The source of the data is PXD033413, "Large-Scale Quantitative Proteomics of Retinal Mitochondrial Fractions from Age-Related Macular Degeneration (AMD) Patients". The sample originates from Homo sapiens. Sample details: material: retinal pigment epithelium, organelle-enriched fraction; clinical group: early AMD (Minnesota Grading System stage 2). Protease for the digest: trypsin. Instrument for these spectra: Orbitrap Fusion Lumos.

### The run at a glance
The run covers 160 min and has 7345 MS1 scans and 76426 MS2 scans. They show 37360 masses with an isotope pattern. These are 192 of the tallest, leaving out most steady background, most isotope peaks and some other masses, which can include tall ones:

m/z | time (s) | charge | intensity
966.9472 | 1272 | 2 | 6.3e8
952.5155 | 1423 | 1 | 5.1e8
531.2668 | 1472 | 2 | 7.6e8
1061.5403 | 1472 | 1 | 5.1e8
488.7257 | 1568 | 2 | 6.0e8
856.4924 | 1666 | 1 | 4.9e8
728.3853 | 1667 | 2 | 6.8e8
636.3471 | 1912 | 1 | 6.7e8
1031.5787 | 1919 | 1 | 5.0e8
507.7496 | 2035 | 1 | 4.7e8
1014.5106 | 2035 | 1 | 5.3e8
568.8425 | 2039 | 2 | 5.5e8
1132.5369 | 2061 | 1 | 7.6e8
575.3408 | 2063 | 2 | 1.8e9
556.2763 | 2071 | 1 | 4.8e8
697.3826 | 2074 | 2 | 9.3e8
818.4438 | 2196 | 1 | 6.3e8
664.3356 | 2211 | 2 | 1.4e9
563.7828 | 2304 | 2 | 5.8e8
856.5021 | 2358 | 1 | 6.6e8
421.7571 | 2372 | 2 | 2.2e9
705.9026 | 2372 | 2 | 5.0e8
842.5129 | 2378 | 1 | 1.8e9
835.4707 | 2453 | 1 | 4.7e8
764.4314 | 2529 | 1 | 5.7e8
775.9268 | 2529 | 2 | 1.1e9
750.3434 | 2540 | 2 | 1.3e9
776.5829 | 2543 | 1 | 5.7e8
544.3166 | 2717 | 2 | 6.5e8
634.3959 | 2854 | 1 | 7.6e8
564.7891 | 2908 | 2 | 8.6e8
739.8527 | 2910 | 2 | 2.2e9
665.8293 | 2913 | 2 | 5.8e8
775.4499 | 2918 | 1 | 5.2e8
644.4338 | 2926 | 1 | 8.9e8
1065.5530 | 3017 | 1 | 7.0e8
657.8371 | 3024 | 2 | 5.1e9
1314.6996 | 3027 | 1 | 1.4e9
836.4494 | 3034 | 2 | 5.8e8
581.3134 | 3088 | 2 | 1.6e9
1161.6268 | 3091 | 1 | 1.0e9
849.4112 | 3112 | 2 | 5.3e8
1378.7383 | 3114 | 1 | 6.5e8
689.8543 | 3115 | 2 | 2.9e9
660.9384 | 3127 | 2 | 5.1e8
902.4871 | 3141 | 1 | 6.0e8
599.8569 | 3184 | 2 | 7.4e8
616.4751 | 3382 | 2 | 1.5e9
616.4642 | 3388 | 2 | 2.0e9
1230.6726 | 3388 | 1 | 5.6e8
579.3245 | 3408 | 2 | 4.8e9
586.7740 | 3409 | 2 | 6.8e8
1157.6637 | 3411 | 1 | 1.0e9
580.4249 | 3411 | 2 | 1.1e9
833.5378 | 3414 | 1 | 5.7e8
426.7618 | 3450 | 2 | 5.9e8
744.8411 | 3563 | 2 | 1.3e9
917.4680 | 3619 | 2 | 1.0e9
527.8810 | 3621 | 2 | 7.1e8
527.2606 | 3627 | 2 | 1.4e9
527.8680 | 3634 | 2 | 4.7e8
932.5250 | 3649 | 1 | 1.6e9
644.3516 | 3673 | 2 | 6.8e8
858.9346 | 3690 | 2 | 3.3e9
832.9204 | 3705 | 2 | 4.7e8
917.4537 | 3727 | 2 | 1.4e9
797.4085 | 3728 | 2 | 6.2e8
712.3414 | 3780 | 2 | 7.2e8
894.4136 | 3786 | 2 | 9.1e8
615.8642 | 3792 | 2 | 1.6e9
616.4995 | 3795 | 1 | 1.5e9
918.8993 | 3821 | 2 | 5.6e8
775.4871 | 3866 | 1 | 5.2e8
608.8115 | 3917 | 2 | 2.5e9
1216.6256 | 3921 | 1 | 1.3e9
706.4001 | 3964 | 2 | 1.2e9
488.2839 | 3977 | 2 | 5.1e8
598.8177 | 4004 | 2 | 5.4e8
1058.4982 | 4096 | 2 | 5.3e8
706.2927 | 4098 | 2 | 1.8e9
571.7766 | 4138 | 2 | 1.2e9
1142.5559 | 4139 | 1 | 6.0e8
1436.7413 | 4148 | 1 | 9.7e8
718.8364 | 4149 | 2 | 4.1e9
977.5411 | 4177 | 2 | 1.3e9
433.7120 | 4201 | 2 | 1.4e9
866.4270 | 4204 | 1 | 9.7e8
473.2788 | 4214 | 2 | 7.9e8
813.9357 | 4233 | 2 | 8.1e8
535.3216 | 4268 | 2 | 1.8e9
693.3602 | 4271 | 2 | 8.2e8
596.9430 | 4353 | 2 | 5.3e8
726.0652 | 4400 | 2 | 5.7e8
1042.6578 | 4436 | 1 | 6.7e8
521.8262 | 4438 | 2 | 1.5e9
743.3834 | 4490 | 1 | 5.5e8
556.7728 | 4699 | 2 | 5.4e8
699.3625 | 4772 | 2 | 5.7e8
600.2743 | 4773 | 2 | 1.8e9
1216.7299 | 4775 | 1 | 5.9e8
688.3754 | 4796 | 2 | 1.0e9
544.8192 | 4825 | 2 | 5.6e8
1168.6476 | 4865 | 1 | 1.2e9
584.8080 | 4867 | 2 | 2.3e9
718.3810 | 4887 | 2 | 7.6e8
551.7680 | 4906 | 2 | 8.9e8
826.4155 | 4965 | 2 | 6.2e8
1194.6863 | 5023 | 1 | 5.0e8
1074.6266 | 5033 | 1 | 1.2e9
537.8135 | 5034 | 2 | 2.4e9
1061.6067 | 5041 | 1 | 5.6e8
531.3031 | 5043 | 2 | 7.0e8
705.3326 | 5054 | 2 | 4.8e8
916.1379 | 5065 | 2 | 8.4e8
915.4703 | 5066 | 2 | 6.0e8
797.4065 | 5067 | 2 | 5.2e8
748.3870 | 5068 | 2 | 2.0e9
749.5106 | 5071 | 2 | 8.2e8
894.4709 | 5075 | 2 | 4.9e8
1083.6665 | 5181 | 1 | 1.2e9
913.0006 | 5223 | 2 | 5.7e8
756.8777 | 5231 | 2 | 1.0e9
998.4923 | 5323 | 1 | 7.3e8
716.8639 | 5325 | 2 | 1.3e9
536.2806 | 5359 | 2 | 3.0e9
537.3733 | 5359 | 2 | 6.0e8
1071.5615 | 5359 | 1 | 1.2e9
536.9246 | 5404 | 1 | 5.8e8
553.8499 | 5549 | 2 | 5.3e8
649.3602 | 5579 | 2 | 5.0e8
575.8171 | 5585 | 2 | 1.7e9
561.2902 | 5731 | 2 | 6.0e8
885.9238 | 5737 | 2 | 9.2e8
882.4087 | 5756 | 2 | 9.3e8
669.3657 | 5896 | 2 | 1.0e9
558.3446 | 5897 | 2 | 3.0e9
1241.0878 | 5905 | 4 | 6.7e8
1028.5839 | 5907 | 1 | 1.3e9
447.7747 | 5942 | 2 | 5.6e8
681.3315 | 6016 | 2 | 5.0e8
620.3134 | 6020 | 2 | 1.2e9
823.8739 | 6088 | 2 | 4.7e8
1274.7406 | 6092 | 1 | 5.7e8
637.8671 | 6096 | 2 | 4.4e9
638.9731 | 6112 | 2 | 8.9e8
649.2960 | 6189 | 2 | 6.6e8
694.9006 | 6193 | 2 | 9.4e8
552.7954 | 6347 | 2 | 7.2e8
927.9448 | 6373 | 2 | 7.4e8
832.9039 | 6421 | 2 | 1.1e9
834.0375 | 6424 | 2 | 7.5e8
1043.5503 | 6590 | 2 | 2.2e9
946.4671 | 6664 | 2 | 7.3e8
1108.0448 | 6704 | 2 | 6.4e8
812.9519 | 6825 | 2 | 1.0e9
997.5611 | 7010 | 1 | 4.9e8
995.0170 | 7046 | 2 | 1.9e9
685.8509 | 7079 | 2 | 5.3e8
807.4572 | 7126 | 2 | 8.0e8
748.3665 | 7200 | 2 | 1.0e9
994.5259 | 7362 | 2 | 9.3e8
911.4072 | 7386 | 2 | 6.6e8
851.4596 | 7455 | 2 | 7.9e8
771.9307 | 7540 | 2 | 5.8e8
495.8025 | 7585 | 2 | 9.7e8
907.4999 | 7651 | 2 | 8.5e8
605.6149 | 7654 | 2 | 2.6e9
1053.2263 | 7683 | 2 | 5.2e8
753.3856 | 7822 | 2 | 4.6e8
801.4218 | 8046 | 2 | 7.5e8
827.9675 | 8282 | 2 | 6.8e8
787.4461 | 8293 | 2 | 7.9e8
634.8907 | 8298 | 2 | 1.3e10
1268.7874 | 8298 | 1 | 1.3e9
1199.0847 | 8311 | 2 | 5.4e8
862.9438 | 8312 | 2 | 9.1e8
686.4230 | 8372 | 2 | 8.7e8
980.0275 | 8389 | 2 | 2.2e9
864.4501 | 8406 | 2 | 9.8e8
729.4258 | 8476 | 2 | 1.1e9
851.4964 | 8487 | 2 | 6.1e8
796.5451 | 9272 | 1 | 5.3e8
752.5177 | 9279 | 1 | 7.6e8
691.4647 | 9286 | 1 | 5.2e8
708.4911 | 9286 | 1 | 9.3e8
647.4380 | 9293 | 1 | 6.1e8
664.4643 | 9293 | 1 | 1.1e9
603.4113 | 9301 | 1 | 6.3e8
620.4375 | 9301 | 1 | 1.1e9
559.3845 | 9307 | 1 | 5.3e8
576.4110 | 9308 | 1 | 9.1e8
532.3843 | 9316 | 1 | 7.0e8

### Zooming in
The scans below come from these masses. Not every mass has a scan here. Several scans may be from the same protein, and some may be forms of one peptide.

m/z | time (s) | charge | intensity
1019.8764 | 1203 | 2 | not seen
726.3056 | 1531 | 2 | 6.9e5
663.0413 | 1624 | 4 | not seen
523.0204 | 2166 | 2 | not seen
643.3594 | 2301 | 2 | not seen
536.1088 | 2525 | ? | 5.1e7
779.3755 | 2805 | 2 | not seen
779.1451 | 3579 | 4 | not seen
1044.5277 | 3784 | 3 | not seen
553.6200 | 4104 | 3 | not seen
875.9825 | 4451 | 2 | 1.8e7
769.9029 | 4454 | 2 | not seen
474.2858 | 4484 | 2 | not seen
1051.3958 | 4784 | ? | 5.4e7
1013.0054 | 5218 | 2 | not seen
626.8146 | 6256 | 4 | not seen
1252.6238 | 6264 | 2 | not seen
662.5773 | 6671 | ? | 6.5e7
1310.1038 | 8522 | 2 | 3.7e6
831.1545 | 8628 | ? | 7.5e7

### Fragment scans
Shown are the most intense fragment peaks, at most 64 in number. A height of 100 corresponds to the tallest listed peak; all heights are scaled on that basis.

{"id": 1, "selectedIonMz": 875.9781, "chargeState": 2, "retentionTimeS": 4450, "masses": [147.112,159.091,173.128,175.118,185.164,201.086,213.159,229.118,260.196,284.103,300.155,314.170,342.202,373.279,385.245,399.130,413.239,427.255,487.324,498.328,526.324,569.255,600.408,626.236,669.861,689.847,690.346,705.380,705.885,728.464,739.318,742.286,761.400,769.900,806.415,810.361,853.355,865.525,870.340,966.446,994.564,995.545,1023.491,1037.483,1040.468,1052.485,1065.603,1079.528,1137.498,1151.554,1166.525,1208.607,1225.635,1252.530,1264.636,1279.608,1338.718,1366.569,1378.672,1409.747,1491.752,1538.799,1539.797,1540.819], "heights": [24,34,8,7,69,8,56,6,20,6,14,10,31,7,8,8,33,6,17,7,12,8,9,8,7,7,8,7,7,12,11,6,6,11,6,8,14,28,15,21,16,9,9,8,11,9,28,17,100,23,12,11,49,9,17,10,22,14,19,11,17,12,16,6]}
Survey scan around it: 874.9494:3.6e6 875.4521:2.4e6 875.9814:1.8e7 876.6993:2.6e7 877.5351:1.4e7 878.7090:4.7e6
Interpretation: LVEALC(cam)AEHQINLIK
Reliability: 0.99
Next best: none close
Source protein: Small ribosomal subunit protein eS12 (RPS12, P25398)
Ions assigned:
185.164: a(2)
213.159: b(2)
1225.635: y(10)
413.239: b(4)
342.202: b(3)
1065.603: y(9)
865.525: y(7)
147.112: y(1)
1151.554: b(10)
1338.718: y(11)
260.196: y(2)
1378.672: b(12)
1264.636: b(11)
1491.752: b(13)
487.324: y(4)
994.564: y(8)
1539.797: y(13) M+1
300.155: int. VEA
1538.799: y(13)
526.324: b(5)
728.464: y(6)
1409.747: y(12)
769.900: y(13)^2
1208.607: y(10)-NH3
314.170: int. EAL
600.408: y(5)
1023.491: b(9)
201.086: int. EA
690.346: b(12)^2 M+1
385.245: a(4)
669.861: y(11)^2
373.279: y(3)
705.885: y(12)^2 M+1
498.328: a(5)
689.847: b(12)^2
705.380: y(12)^2
229.118: int. VE

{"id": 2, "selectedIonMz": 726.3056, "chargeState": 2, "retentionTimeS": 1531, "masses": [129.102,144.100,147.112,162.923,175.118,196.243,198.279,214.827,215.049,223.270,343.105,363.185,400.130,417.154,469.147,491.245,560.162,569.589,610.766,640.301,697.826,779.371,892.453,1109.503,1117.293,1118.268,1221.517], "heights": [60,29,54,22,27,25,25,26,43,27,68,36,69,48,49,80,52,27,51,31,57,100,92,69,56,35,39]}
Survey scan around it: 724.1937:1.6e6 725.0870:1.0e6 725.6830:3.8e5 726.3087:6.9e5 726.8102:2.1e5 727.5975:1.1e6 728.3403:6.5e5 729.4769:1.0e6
Interpretation: C(pyrocam)AQGC(cam)IC(cam)KGASEK
Reliability: 0.75
Next best: none close
Source protein: Metallothionein-1G (MT1G, P13640) (or a close relative), if the peptide is right
Ions assigned:
779.371: y(7)
892.453: y(8)
491.245: y(5)
400.130: b(4)
1109.503: y(10)
343.105: b(3)
129.102: y(1)-H2O
147.112: y(1)
560.162: b(5)
610.766: y(11)-NH3^2
417.154: int. AQGC(cam)
215.049: b(2)
363.185: y(3)

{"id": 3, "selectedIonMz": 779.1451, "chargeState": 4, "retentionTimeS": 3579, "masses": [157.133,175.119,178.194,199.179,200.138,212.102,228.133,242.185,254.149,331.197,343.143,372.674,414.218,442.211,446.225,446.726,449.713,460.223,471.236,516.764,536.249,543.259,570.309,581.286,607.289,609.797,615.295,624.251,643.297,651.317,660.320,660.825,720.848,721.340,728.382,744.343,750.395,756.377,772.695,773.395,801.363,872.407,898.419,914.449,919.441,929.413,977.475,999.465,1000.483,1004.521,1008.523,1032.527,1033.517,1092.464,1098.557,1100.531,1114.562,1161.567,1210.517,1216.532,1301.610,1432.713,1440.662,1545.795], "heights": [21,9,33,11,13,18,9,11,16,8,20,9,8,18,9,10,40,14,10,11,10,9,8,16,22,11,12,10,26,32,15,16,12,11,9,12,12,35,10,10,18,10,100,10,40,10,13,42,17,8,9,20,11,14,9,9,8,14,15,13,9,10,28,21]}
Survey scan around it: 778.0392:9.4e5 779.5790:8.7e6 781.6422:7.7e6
Interpretation: ALSD(-h2o)HHIYLEGTLLKPNMVTPGHAC(cam)TQK
Reliability: 0.70
Next best: ALS(-h2o)DHHIYLEGTLLKPNMVTPGHAC(cam)TQK (confidence 0.15)
Source protein: Fructose-bisphosphate aldolase A (ALDOA, P04075)
Ions assigned, assuming the first:
898.419: y(8)
999.465: y(9)
919.441: b(8)
449.713: y(8)^2
756.377: b(7)
651.317: b(12)-H2O^2
1440.662: y(13)
643.297: b(6)
607.289: y(5)
1545.795: b(14)
157.133: a(2)
343.143: int. PNM
1032.527: b(9)
212.102: int. PN
442.211: int. PNMV
801.363: y(7)
660.825: b(12)^2 M+1
581.286: b(10)^2
254.149: b(3)-H2O
660.320: b(12)^2
460.223: b(8)^2
1161.567: b(10)
720.848: y(13)^2
744.343: y(6)
615.295: y(11)^2
516.764: b(9)^2
609.797: b(11)^2
242.185: int. LK
536.249: y(4)
471.236: int. KPNM
773.395: b(14)^2
1432.713: b(13)
624.251: int. PGHAC(cam)T
372.674: y(6)^2
728.382: a(7)
1301.610: b(12)-H2O
543.259: int. PNMVT
1008.523: b(18)^2

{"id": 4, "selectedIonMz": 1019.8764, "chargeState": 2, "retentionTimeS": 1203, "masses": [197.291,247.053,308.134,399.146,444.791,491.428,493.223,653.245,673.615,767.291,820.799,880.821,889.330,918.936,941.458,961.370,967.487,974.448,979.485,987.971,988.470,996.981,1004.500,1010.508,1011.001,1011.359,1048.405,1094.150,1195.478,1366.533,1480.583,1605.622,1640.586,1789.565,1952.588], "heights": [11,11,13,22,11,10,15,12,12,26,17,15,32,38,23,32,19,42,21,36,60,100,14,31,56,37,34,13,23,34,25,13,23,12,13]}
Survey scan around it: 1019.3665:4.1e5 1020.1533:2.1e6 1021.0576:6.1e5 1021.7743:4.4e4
Interpretation: TC(cam)HC(cam)NGNFSGHNC(cam)GTC(cam)R
Reliability: 0.99
Next best: none close
Source protein: 5,6-dihydroxyindole-2-carboxylic acid oxidase (TYRP1, P17643)
Ions assigned:
1011.359: precursor-NH3^2
1048.405: y(9)
1366.533: y(12)
961.370: y(8)
889.330: y(15)^2
767.291: y(6)
1480.583: y(13)
1195.478: y(10)
1640.586: y(14)
399.146: b(3)
820.799: y(14)^2
493.223: y(4)
880.821: y(15)-NH3^2
653.245: y(5)

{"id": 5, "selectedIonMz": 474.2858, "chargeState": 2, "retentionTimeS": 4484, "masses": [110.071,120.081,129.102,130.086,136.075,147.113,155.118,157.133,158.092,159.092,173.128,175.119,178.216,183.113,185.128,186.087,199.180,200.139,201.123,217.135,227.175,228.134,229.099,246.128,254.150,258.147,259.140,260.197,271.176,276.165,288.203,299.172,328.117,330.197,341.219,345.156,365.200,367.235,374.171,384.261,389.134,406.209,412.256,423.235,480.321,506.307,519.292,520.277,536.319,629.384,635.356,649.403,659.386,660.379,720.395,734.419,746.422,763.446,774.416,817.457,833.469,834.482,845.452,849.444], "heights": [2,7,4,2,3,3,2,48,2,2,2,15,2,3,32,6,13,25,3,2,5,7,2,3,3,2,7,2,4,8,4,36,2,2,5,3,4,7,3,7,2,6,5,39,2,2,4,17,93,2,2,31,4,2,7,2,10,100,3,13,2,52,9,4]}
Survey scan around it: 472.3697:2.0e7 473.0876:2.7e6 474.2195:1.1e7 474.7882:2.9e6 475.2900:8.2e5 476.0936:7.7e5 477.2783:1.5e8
Interpretation: LANILFTR
Reliability: 0.99
Next best: none close
Source protein: Retinol dehydrogenase 14 (RDH14, Q9HBH5)
Ions assigned:
763.446: y(6)
536.319: y(4)
834.482: y(7)
157.133: a(2)
423.235: y(3)
299.172: b(3)
185.128: b(2)
649.403: y(5)
200.139: int. NI-CO
175.119: y(1)
199.180: int. IL-CO
817.457: y(7)-NH3
746.422: y(6)-NH3
276.165: y(2)
228.134: int. NI
384.261: a(4)
120.081: imm(F)
259.140: y(2)-NH3
186.087: int. AN
406.209: y(3)-NH3
227.175: int. IL
341.219: int. NIL
412.256: b(4)
271.176: a(3)
519.292: y(4)-NH3
158.092: y(1)-NH3

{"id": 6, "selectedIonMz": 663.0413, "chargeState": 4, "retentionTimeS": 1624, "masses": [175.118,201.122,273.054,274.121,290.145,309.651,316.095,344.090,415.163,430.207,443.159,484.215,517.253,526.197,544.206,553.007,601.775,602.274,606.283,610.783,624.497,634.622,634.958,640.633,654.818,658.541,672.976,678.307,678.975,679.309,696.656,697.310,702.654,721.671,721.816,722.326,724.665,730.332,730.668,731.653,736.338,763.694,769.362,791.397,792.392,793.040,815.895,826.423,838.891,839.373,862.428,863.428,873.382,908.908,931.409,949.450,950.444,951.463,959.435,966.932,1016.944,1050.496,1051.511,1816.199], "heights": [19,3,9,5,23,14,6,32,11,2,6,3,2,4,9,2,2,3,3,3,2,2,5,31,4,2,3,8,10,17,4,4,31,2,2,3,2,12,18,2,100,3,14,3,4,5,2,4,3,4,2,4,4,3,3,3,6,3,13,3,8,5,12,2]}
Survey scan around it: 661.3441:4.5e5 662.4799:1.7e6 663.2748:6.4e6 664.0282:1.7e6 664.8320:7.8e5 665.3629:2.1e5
Interpretation: C(pyrocam)EAVTADSRPHSPQYPHDGRDDR
Reliability: 0.75
Next best: none close
Source protein: 5,6-dihydroxyindole-2-carboxylic acid oxidase (TYRP1, P17643), if the peptide is right
Ions assigned:
736.338: y(19)^3
344.090: b(3)
640.633: y(16)^3
702.654: y(18)^3
290.145: y(2)
175.118: y(1)
679.309: y(17)^3 M+1
769.362: y(20)^3
309.651: y(5)^2
415.163: a(4)
678.975: y(17)^3
544.206: b(5)
273.054: b(2)
678.307: y(11)^2
443.159: b(4)
316.095: a(3)
793.040: y(21)^3
526.197: b(5)-H2O
201.122: int. VT
484.215: y(8)^2
430.207: int. ADSR
721.816: y(12)^2
658.541: precursor-H2O^4

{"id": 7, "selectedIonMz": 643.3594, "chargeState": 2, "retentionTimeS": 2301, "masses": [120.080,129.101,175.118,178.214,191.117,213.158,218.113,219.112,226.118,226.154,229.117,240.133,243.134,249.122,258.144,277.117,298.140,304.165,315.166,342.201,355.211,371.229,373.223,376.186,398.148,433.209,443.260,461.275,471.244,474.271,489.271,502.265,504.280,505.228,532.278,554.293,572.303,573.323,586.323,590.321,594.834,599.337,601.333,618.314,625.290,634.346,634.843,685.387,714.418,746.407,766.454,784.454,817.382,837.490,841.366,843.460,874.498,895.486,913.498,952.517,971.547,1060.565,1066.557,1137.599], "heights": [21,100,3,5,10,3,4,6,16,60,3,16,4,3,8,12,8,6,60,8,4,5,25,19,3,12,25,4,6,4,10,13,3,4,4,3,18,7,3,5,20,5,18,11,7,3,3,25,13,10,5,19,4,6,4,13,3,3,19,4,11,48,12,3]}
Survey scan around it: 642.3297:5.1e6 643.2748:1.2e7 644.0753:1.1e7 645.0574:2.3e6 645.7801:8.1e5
Interpretation: no peptide assigned

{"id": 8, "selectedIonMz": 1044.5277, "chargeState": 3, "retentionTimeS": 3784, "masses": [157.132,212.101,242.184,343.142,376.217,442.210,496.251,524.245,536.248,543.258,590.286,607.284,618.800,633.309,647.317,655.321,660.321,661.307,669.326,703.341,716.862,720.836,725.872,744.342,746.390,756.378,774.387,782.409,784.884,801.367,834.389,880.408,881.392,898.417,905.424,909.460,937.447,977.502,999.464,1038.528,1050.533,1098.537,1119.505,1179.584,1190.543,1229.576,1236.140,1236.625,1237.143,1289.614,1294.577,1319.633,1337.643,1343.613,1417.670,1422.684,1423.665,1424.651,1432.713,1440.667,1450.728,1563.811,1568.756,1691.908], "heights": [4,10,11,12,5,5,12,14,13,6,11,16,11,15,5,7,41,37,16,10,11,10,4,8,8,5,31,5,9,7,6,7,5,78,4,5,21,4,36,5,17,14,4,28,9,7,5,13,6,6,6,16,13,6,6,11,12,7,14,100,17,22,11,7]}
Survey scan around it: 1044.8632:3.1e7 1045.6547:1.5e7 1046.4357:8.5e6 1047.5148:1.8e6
Interpretation: ALSDHHIYLEGTLLKPNMVTPGHAC(cam)TQK
Reliability: 0.99
Next best: none close
Source protein: Fructose-bisphosphate aldolase A (ALDOA, P04075)
Ions assigned:
1440.667: y(13)
898.417: y(8)
660.321: b(12)-H2O^2
661.307: b(6)
999.464: y(9)
774.387: b(7)
1179.584: b(10)
1563.811: b(14)
937.447: b(8)
1050.533: b(9)
1450.728: b(13)
669.326: b(12)^2
607.284: y(5)
1319.633: b(12)-H2O
633.309: a(6)
1432.713: b(13)-H2O
1098.537: y(10)
524.245: b(5)
536.248: y(4)
1337.643: b(12)
343.142: int. PNM
496.251: a(5)
242.184: int. LK
618.800: b(11)^2
716.862: b(13)-H2O^2
1568.756: y(14)
590.286: b(10)^2
212.101: int. PN
720.836: y(13)^2
784.884: y(14)^2
746.390: a(7)
744.342: y(6)
1229.576: y(11)
1691.908: b(15)
801.367: y(7)
880.408: y(8)-H2O
1343.613: y(12)
543.258: int. PNMVT
881.392: y(8)-NH3
1236.140: y(22)^2
1038.528: precursor-H2O^3
442.210: int. PNMV
782.409: b(14)^2
909.460: a(8)
376.217: y(3)
756.378: b(7)-H2O
725.872: b(13)^2
157.132: a(2)

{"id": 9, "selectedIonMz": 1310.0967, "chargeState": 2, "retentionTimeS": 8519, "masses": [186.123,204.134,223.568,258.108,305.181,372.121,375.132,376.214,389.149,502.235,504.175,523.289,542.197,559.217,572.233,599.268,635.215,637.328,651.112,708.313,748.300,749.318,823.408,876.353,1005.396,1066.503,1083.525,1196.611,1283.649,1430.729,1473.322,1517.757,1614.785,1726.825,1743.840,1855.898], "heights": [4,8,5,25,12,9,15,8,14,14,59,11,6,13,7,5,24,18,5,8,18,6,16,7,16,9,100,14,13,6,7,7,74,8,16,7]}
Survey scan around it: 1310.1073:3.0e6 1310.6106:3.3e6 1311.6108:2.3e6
Interpretation: DMQEMLQEPSFSLPYWNFATGK
Reliability: 0.99
Next best: none close
Source protein: 5,6-dihydroxyindole-2-carboxylic acid oxidase (TYRP1, P17643)
Ions assigned:
1083.525: y(9)
1614.785: y(14)
504.175: b(4)
258.108: int. QE
635.215: b(5)
748.300: b(6)
637.328: y(6)
1005.396: b(8)
823.408: y(7)
1743.840: y(15)
375.132: b(3)
502.235: int. QEML
389.149: int. MQE
1196.611: y(10)
1283.649: y(11)
305.181: y(3)
523.289: y(5)
1066.503: y(9)-NH3
376.214: y(4)
204.134: y(2)
708.313: int. PYWNF
1726.825: y(15)-NH3
1517.757: y(13)
876.353: b(7)
1430.729: y(12)
186.123: y(2)-H2O

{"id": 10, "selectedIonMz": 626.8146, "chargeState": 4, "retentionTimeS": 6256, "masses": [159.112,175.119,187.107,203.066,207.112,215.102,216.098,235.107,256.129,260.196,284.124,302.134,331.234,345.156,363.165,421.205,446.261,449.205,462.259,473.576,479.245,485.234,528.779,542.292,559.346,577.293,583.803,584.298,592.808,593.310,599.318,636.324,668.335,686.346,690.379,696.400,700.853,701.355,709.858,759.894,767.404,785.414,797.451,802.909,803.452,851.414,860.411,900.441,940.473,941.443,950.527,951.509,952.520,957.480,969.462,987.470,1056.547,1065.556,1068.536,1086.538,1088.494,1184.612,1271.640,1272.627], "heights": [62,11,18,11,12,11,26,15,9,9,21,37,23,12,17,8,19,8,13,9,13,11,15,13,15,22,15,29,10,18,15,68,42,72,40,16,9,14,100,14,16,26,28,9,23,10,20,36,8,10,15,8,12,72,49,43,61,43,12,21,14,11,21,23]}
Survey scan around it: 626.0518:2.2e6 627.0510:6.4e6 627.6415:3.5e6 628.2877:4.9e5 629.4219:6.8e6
Interpretation: KVNAEGSVDSVFSQVC(cam)THLDALK
Reliability: 0.99
Next best: none close
Source protein: Adenylate kinase isoenzyme 1 (AK1, P00568)
Ions assigned:
709.858: y(12)^2
686.346: b(7)
957.480: y(8)
636.324: y(11)^2
1056.547: y(9)
969.462: b(10)-H2O
987.470: b(10)
668.335: b(7)-H2O
900.441: b(9)
584.298: y(10)-NH3^2
797.451: y(7)
216.098: int. SQ
785.414: b(8)
331.234: y(3)
1271.640: y(11)
1086.538: b(11)
446.261: y(4)
363.165: int. FSQ
696.400: y(6)
767.404: b(8)-H2O
235.107: int. FS
583.803: y(10)-H2O^2
599.318: b(6)
559.346: y(5)
528.779: y(9)^2
701.355: y(12)-H2O^2 M+1
542.292: b(5)
479.245: y(8)^2
1068.536: b(11)-H2O
207.112: int. FS-CO
345.156: int. FSQ-H2O
485.234: b(10)-H2O^2
1184.612: y(10)
215.102: int. VD
203.066: int. DS
592.808: y(10)^2
851.414: y(15)-H2O^2
260.196: y(2)
473.576: y(12)^3
802.909: y(14)^2
700.853: y(12)-H2O^2
421.205: int. SVFS
Probably co-isolated: SVDFLLDSSLR, charge 2, m/z 626.33; its peaks: y(1) 175.119, b(2) 187.107, b(3) 302.134, b(4) 449.205, y(5) 577.293, y(6) 690.379, y(8) 950.527, y(9) 1065.556

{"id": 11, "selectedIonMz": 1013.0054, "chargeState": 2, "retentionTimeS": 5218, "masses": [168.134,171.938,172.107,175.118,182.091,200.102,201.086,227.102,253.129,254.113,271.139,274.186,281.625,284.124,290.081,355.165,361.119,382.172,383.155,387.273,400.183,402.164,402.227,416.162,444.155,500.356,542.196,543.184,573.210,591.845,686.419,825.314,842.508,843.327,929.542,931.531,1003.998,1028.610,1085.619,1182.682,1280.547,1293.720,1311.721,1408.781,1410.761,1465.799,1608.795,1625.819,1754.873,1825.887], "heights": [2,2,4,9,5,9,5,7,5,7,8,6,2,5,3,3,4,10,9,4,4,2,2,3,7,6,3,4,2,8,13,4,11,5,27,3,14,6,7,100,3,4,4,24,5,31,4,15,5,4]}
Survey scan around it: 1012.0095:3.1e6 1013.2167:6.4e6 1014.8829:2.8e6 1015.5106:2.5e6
Interpretation: QAAEC(cam)GPEPGVSGVGELIVR
Reliability: 0.99
Next best: none close
Source protein: Retinol dehydrogenase 14 (RDH14, Q9HBH5)
Ions assigned:
1182.682: y(12)
1465.799: y(15)
929.542: y(9)
1408.781: y(14)
1625.819: y(16)
1003.998: precursor-H2O^2
686.419: y(6)
842.508: y(8)
382.172: b(4)-H2O
175.118: y(1)
200.102: b(2)
383.155: b(4)-NH3
271.139: b(3)
591.845: y(12)^2
227.102: int. PE
1085.619: y(11)
254.113: b(3)-NH3
444.155: int. EC(cam)GP
1028.610: y(10)
500.356: y(4)
274.186: y(2)
284.124: int. GPE
182.091: b(2)-H2O
201.086: int. AE
843.327: b(8)
253.129: b(3)-H2O
1754.873: y(17)
400.183: b(4)
1293.720: y(13)-H2O
1311.721: y(13)
387.273: y(3)
543.184: b(5)-NH3
825.314: b(8)-H2O
361.119: int. AEC(cam)
172.107: a(2)
1608.795: y(16)-NH3
1825.887: y(18)
290.081: int. EC(cam)
542.196: b(5)-H2O

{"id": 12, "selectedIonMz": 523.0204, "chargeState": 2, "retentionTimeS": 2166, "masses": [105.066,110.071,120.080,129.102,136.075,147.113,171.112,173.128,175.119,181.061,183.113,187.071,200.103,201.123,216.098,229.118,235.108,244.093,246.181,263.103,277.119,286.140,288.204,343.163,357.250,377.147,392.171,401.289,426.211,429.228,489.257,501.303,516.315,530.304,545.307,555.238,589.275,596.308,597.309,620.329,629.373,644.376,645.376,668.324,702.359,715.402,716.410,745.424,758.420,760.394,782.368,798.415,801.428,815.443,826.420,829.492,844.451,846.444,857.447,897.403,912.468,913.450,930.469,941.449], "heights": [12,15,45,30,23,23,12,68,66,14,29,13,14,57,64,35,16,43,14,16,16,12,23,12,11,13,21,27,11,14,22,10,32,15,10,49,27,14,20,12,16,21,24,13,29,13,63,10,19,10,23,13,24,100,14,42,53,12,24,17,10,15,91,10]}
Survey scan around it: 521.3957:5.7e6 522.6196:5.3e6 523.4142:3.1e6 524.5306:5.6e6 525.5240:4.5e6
Interpretation: no confident match
Some peaks fit a peptide that may have been co-isolated: LDGNQDLIR, charge 2, m/z 522.28; its peaks: y(1) 175.119, b(2) 229.118, b(3) 286.140, y(2) 288.204, y(3) 401.289, y(4) 516.315, y(5) 644.376, y(6) 758.420, y(8) 930.469

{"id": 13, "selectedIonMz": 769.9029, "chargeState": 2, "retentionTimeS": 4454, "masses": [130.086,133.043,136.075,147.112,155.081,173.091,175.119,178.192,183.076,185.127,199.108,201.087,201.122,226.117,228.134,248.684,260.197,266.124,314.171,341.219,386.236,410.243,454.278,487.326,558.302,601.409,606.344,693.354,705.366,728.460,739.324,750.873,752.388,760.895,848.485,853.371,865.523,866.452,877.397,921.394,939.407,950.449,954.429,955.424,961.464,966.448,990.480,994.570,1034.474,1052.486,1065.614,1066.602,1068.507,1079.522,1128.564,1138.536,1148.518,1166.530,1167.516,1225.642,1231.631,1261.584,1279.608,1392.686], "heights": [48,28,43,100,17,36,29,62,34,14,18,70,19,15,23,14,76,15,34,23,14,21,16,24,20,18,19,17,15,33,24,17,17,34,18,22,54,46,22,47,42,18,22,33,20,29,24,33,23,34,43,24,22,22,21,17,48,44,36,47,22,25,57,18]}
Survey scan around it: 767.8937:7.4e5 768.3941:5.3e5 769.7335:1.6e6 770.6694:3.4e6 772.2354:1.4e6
Against scan 1, the neutral mass is about 212.15 Da lighter. Shared peaks include that scan's y(1), y(2), y(4), y(6), y(7), y(8), y(9) and y(10). Moved by the same mass: that scan's b(4) to 201.087 (b(2) here), b(5) to 314.171 (b(3) here), b(10) to 939.407 (b(8) here), b(11) to 1052.486 (b(9) here), b(12) to 1166.530 (b(10) here).
Interpretation: EALC(cam)AEHQINLIK
Reliability: 0.99
Next best: none close
Source protein: Small ribosomal subunit protein eS12 (RPS12, P25398)
Ions assigned:
147.112: y(1)
260.197: y(2)
201.087: b(2)
1279.608: b(11)
865.523: y(7)
130.086: y(1)-NH3
1148.518: b(10)-H2O
1225.642: y(10)
921.394: b(8)-H2O
1166.530: b(10)
1065.614: y(9)
939.407: b(8)
173.091: a(2)
183.076: b(2)-H2O
314.171: b(3)
760.895: precursor-H2O^2
1052.486: b(9)
728.460: y(6)
994.570: y(8)
133.043: imm(C(cam))
1261.584: b(11)-H2O
487.326: y(4)
228.134: int. IN
1034.474: b(9)-H2O
341.219: int. INL
848.485: y(7)-NH3
1392.686: b(12)
1138.536: a(10)
266.124: int. HQ
185.127: int. AL

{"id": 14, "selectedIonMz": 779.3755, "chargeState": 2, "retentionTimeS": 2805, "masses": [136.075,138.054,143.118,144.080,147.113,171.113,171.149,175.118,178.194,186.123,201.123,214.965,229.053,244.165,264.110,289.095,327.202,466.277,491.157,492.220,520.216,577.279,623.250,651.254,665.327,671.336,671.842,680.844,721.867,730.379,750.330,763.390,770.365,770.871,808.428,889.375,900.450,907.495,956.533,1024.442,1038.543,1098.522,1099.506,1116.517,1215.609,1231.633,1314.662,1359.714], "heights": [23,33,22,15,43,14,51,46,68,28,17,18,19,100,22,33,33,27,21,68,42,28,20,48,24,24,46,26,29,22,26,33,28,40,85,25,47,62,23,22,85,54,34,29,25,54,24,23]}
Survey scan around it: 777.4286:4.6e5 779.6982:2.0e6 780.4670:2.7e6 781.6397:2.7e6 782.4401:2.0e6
Interpretation: DID(-h2o)GHMVNLDKYR
Reliability: 0.40
Next best: none close
Source protein: Phospholipid hydroperoxide glutathione peroxidase GPX4 (GPX4, P36969), if the peptide is right
Ions assigned:
1038.543: y(8)
808.428: y(6)
492.220: a(5)
907.495: y(7)
651.254: b(6)
175.118: y(1)
520.216: b(5)
770.871: precursor-NH3^2
327.202: int. VNL
721.867: y(12)^2
770.365: precursor-H2O^2
466.277: y(3)
750.330: b(7)
1215.609: y(10)-NH3
665.327: y(11)^2
136.075: imm(Y)
201.123: a(2)

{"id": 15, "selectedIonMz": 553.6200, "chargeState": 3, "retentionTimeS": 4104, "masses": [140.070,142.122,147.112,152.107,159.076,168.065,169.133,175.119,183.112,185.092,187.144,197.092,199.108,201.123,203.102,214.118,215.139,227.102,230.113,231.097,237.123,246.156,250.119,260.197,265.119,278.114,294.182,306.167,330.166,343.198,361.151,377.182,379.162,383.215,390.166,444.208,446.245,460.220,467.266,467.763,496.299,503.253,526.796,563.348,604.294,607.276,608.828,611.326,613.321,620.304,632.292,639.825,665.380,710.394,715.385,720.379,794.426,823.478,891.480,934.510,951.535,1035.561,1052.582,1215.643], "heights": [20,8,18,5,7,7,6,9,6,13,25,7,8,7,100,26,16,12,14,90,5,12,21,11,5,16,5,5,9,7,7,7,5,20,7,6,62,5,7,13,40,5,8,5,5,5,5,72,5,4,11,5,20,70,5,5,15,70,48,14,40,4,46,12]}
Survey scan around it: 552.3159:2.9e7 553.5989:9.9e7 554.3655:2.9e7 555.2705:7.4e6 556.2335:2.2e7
Interpretation: TEVNYTQLVDLHAR
Reliability: 0.99
Next best: none close
Source protein: Phospholipid hydroperoxide glutathione peroxidase GPX4 (GPX4, P36969)
Ions assigned:
203.102: a(2)
231.097: b(2)
611.326: y(5)
710.394: y(6)
823.478: y(7)
1052.582: y(9)
496.299: y(4)
951.535: y(8)
214.118: int. VN
250.119: int. NY-CO
383.215: y(3)
278.114: int. NY
934.510: y(8)-NH3
230.113: int. TQ
467.763: y(8)-NH3^2
246.156: y(2)
1215.643: y(10)
330.166: b(3)
175.119: y(1)
526.796: y(9)^2
361.151: int. NYT-H2O
377.182: int. VNY
467.266: y(8)-H2O^2
343.198: int. TQL
444.208: b(4)
607.276: b(5)
379.162: int. NYT
265.119: int. YT
237.123: int. YT-CO
306.167: y(5)^2
1035.561: y(9)-NH3

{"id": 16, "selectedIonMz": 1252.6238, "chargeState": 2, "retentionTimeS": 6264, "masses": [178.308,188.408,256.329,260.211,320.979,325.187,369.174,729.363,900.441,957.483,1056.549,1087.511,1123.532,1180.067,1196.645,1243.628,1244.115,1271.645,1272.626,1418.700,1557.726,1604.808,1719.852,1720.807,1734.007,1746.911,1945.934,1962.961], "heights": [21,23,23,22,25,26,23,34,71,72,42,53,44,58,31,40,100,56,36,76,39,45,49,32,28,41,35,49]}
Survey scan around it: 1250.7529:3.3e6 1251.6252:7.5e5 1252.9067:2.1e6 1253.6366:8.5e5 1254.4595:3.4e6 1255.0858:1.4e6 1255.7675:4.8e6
The same neutral mass as scan 10, in a different charge state and at about the same time. Shared peaks include scan 10's b(9), y(8), y(9) and y(11).
Interpretation: KVNAEGSVDSVFSQVC(cam)THLDALK
Reliability: 0.90
Next best: none close
Source protein: Adenylate kinase isoenzyme 1 (AK1, P00568)
Ions assigned:
1244.115: precursor-NH3^2
1418.700: y(12)
957.483: y(8)
900.441: b(9)
1180.067: y(22)-NH3^2
1271.645: y(11)
1087.511: b(20)^2
1962.961: y(18)
1719.852: y(15)
1604.808: y(14)
1056.549: y(9)
1243.628: precursor-H2O^2
325.187: b(3)-NH3

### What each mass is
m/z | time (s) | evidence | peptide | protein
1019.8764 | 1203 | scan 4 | TC(cam)HC(cam)NGNFSGHNC(cam)GTC(cam)R | TYRP1
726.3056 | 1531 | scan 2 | C(pyrocam)AQGC(cam)IC(cam)KGASEK (uncertain) | MT1G (or a close relative), if the peptide is right
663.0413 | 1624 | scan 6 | C(pyrocam)EAVTADSRPHSPQYPHDGRDDR (uncertain) | TYRP1, if the peptide is right
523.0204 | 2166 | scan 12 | not assigned | -
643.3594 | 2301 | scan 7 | not assigned | -
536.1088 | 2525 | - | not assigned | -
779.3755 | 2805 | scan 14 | DID(-h2o)GHMVNLDKYR (only a guess) | GPX4, if the peptide is right
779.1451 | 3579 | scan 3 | ALSD(-h2o)HHIYLEGTLLKPNMVTPGHAC(cam)TQK (site uncertain) | ALDOA
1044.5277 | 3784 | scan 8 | ALSDHHIYLEGTLLKPNMVTPGHAC(cam)TQK | ALDOA
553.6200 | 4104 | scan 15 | TEVNYTQLVDLHAR | GPX4
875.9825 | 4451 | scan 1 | LVEALC(cam)AEHQINLIK | RPS12
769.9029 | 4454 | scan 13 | EALC(cam)AEHQINLIK | RPS12
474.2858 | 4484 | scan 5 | LANILFTR | RDH14
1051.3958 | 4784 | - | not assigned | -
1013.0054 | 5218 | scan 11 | QAAEC(cam)GPEPGVSGVGELIVR | RDH14
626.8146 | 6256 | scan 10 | KVNAEGSVDSVFSQVC(cam)THLDALK | AK1
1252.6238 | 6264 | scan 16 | KVNAEGSVDSVFSQVC(cam)THLDALK | AK1
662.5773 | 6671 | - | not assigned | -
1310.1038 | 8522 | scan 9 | DMQEMLQEPSFSLPYWNFATGK | TYRP1
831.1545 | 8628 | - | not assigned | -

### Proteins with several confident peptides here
- Scans 1 and 13: 2 peptides of Small ribosomal subunit protein eS12 (RPS12, P25398). These scans cover residues 64-78 of its 132 residues.
- Scans 4 and 9: 2 peptides of 5,6-dihydroxyindole-2-carboxylic acid oxidase (TYRP1, P17643). These scans cover residues 98-114 and 234-255 of its 537 residues. Scan 6 may belong here too.
- Scans 5 and 11: 2 peptides of Retinol dehydrogenase 14 (RDH14, Q9HBH5). These scans cover residues 93-112 and 222-229 of its 336 residues.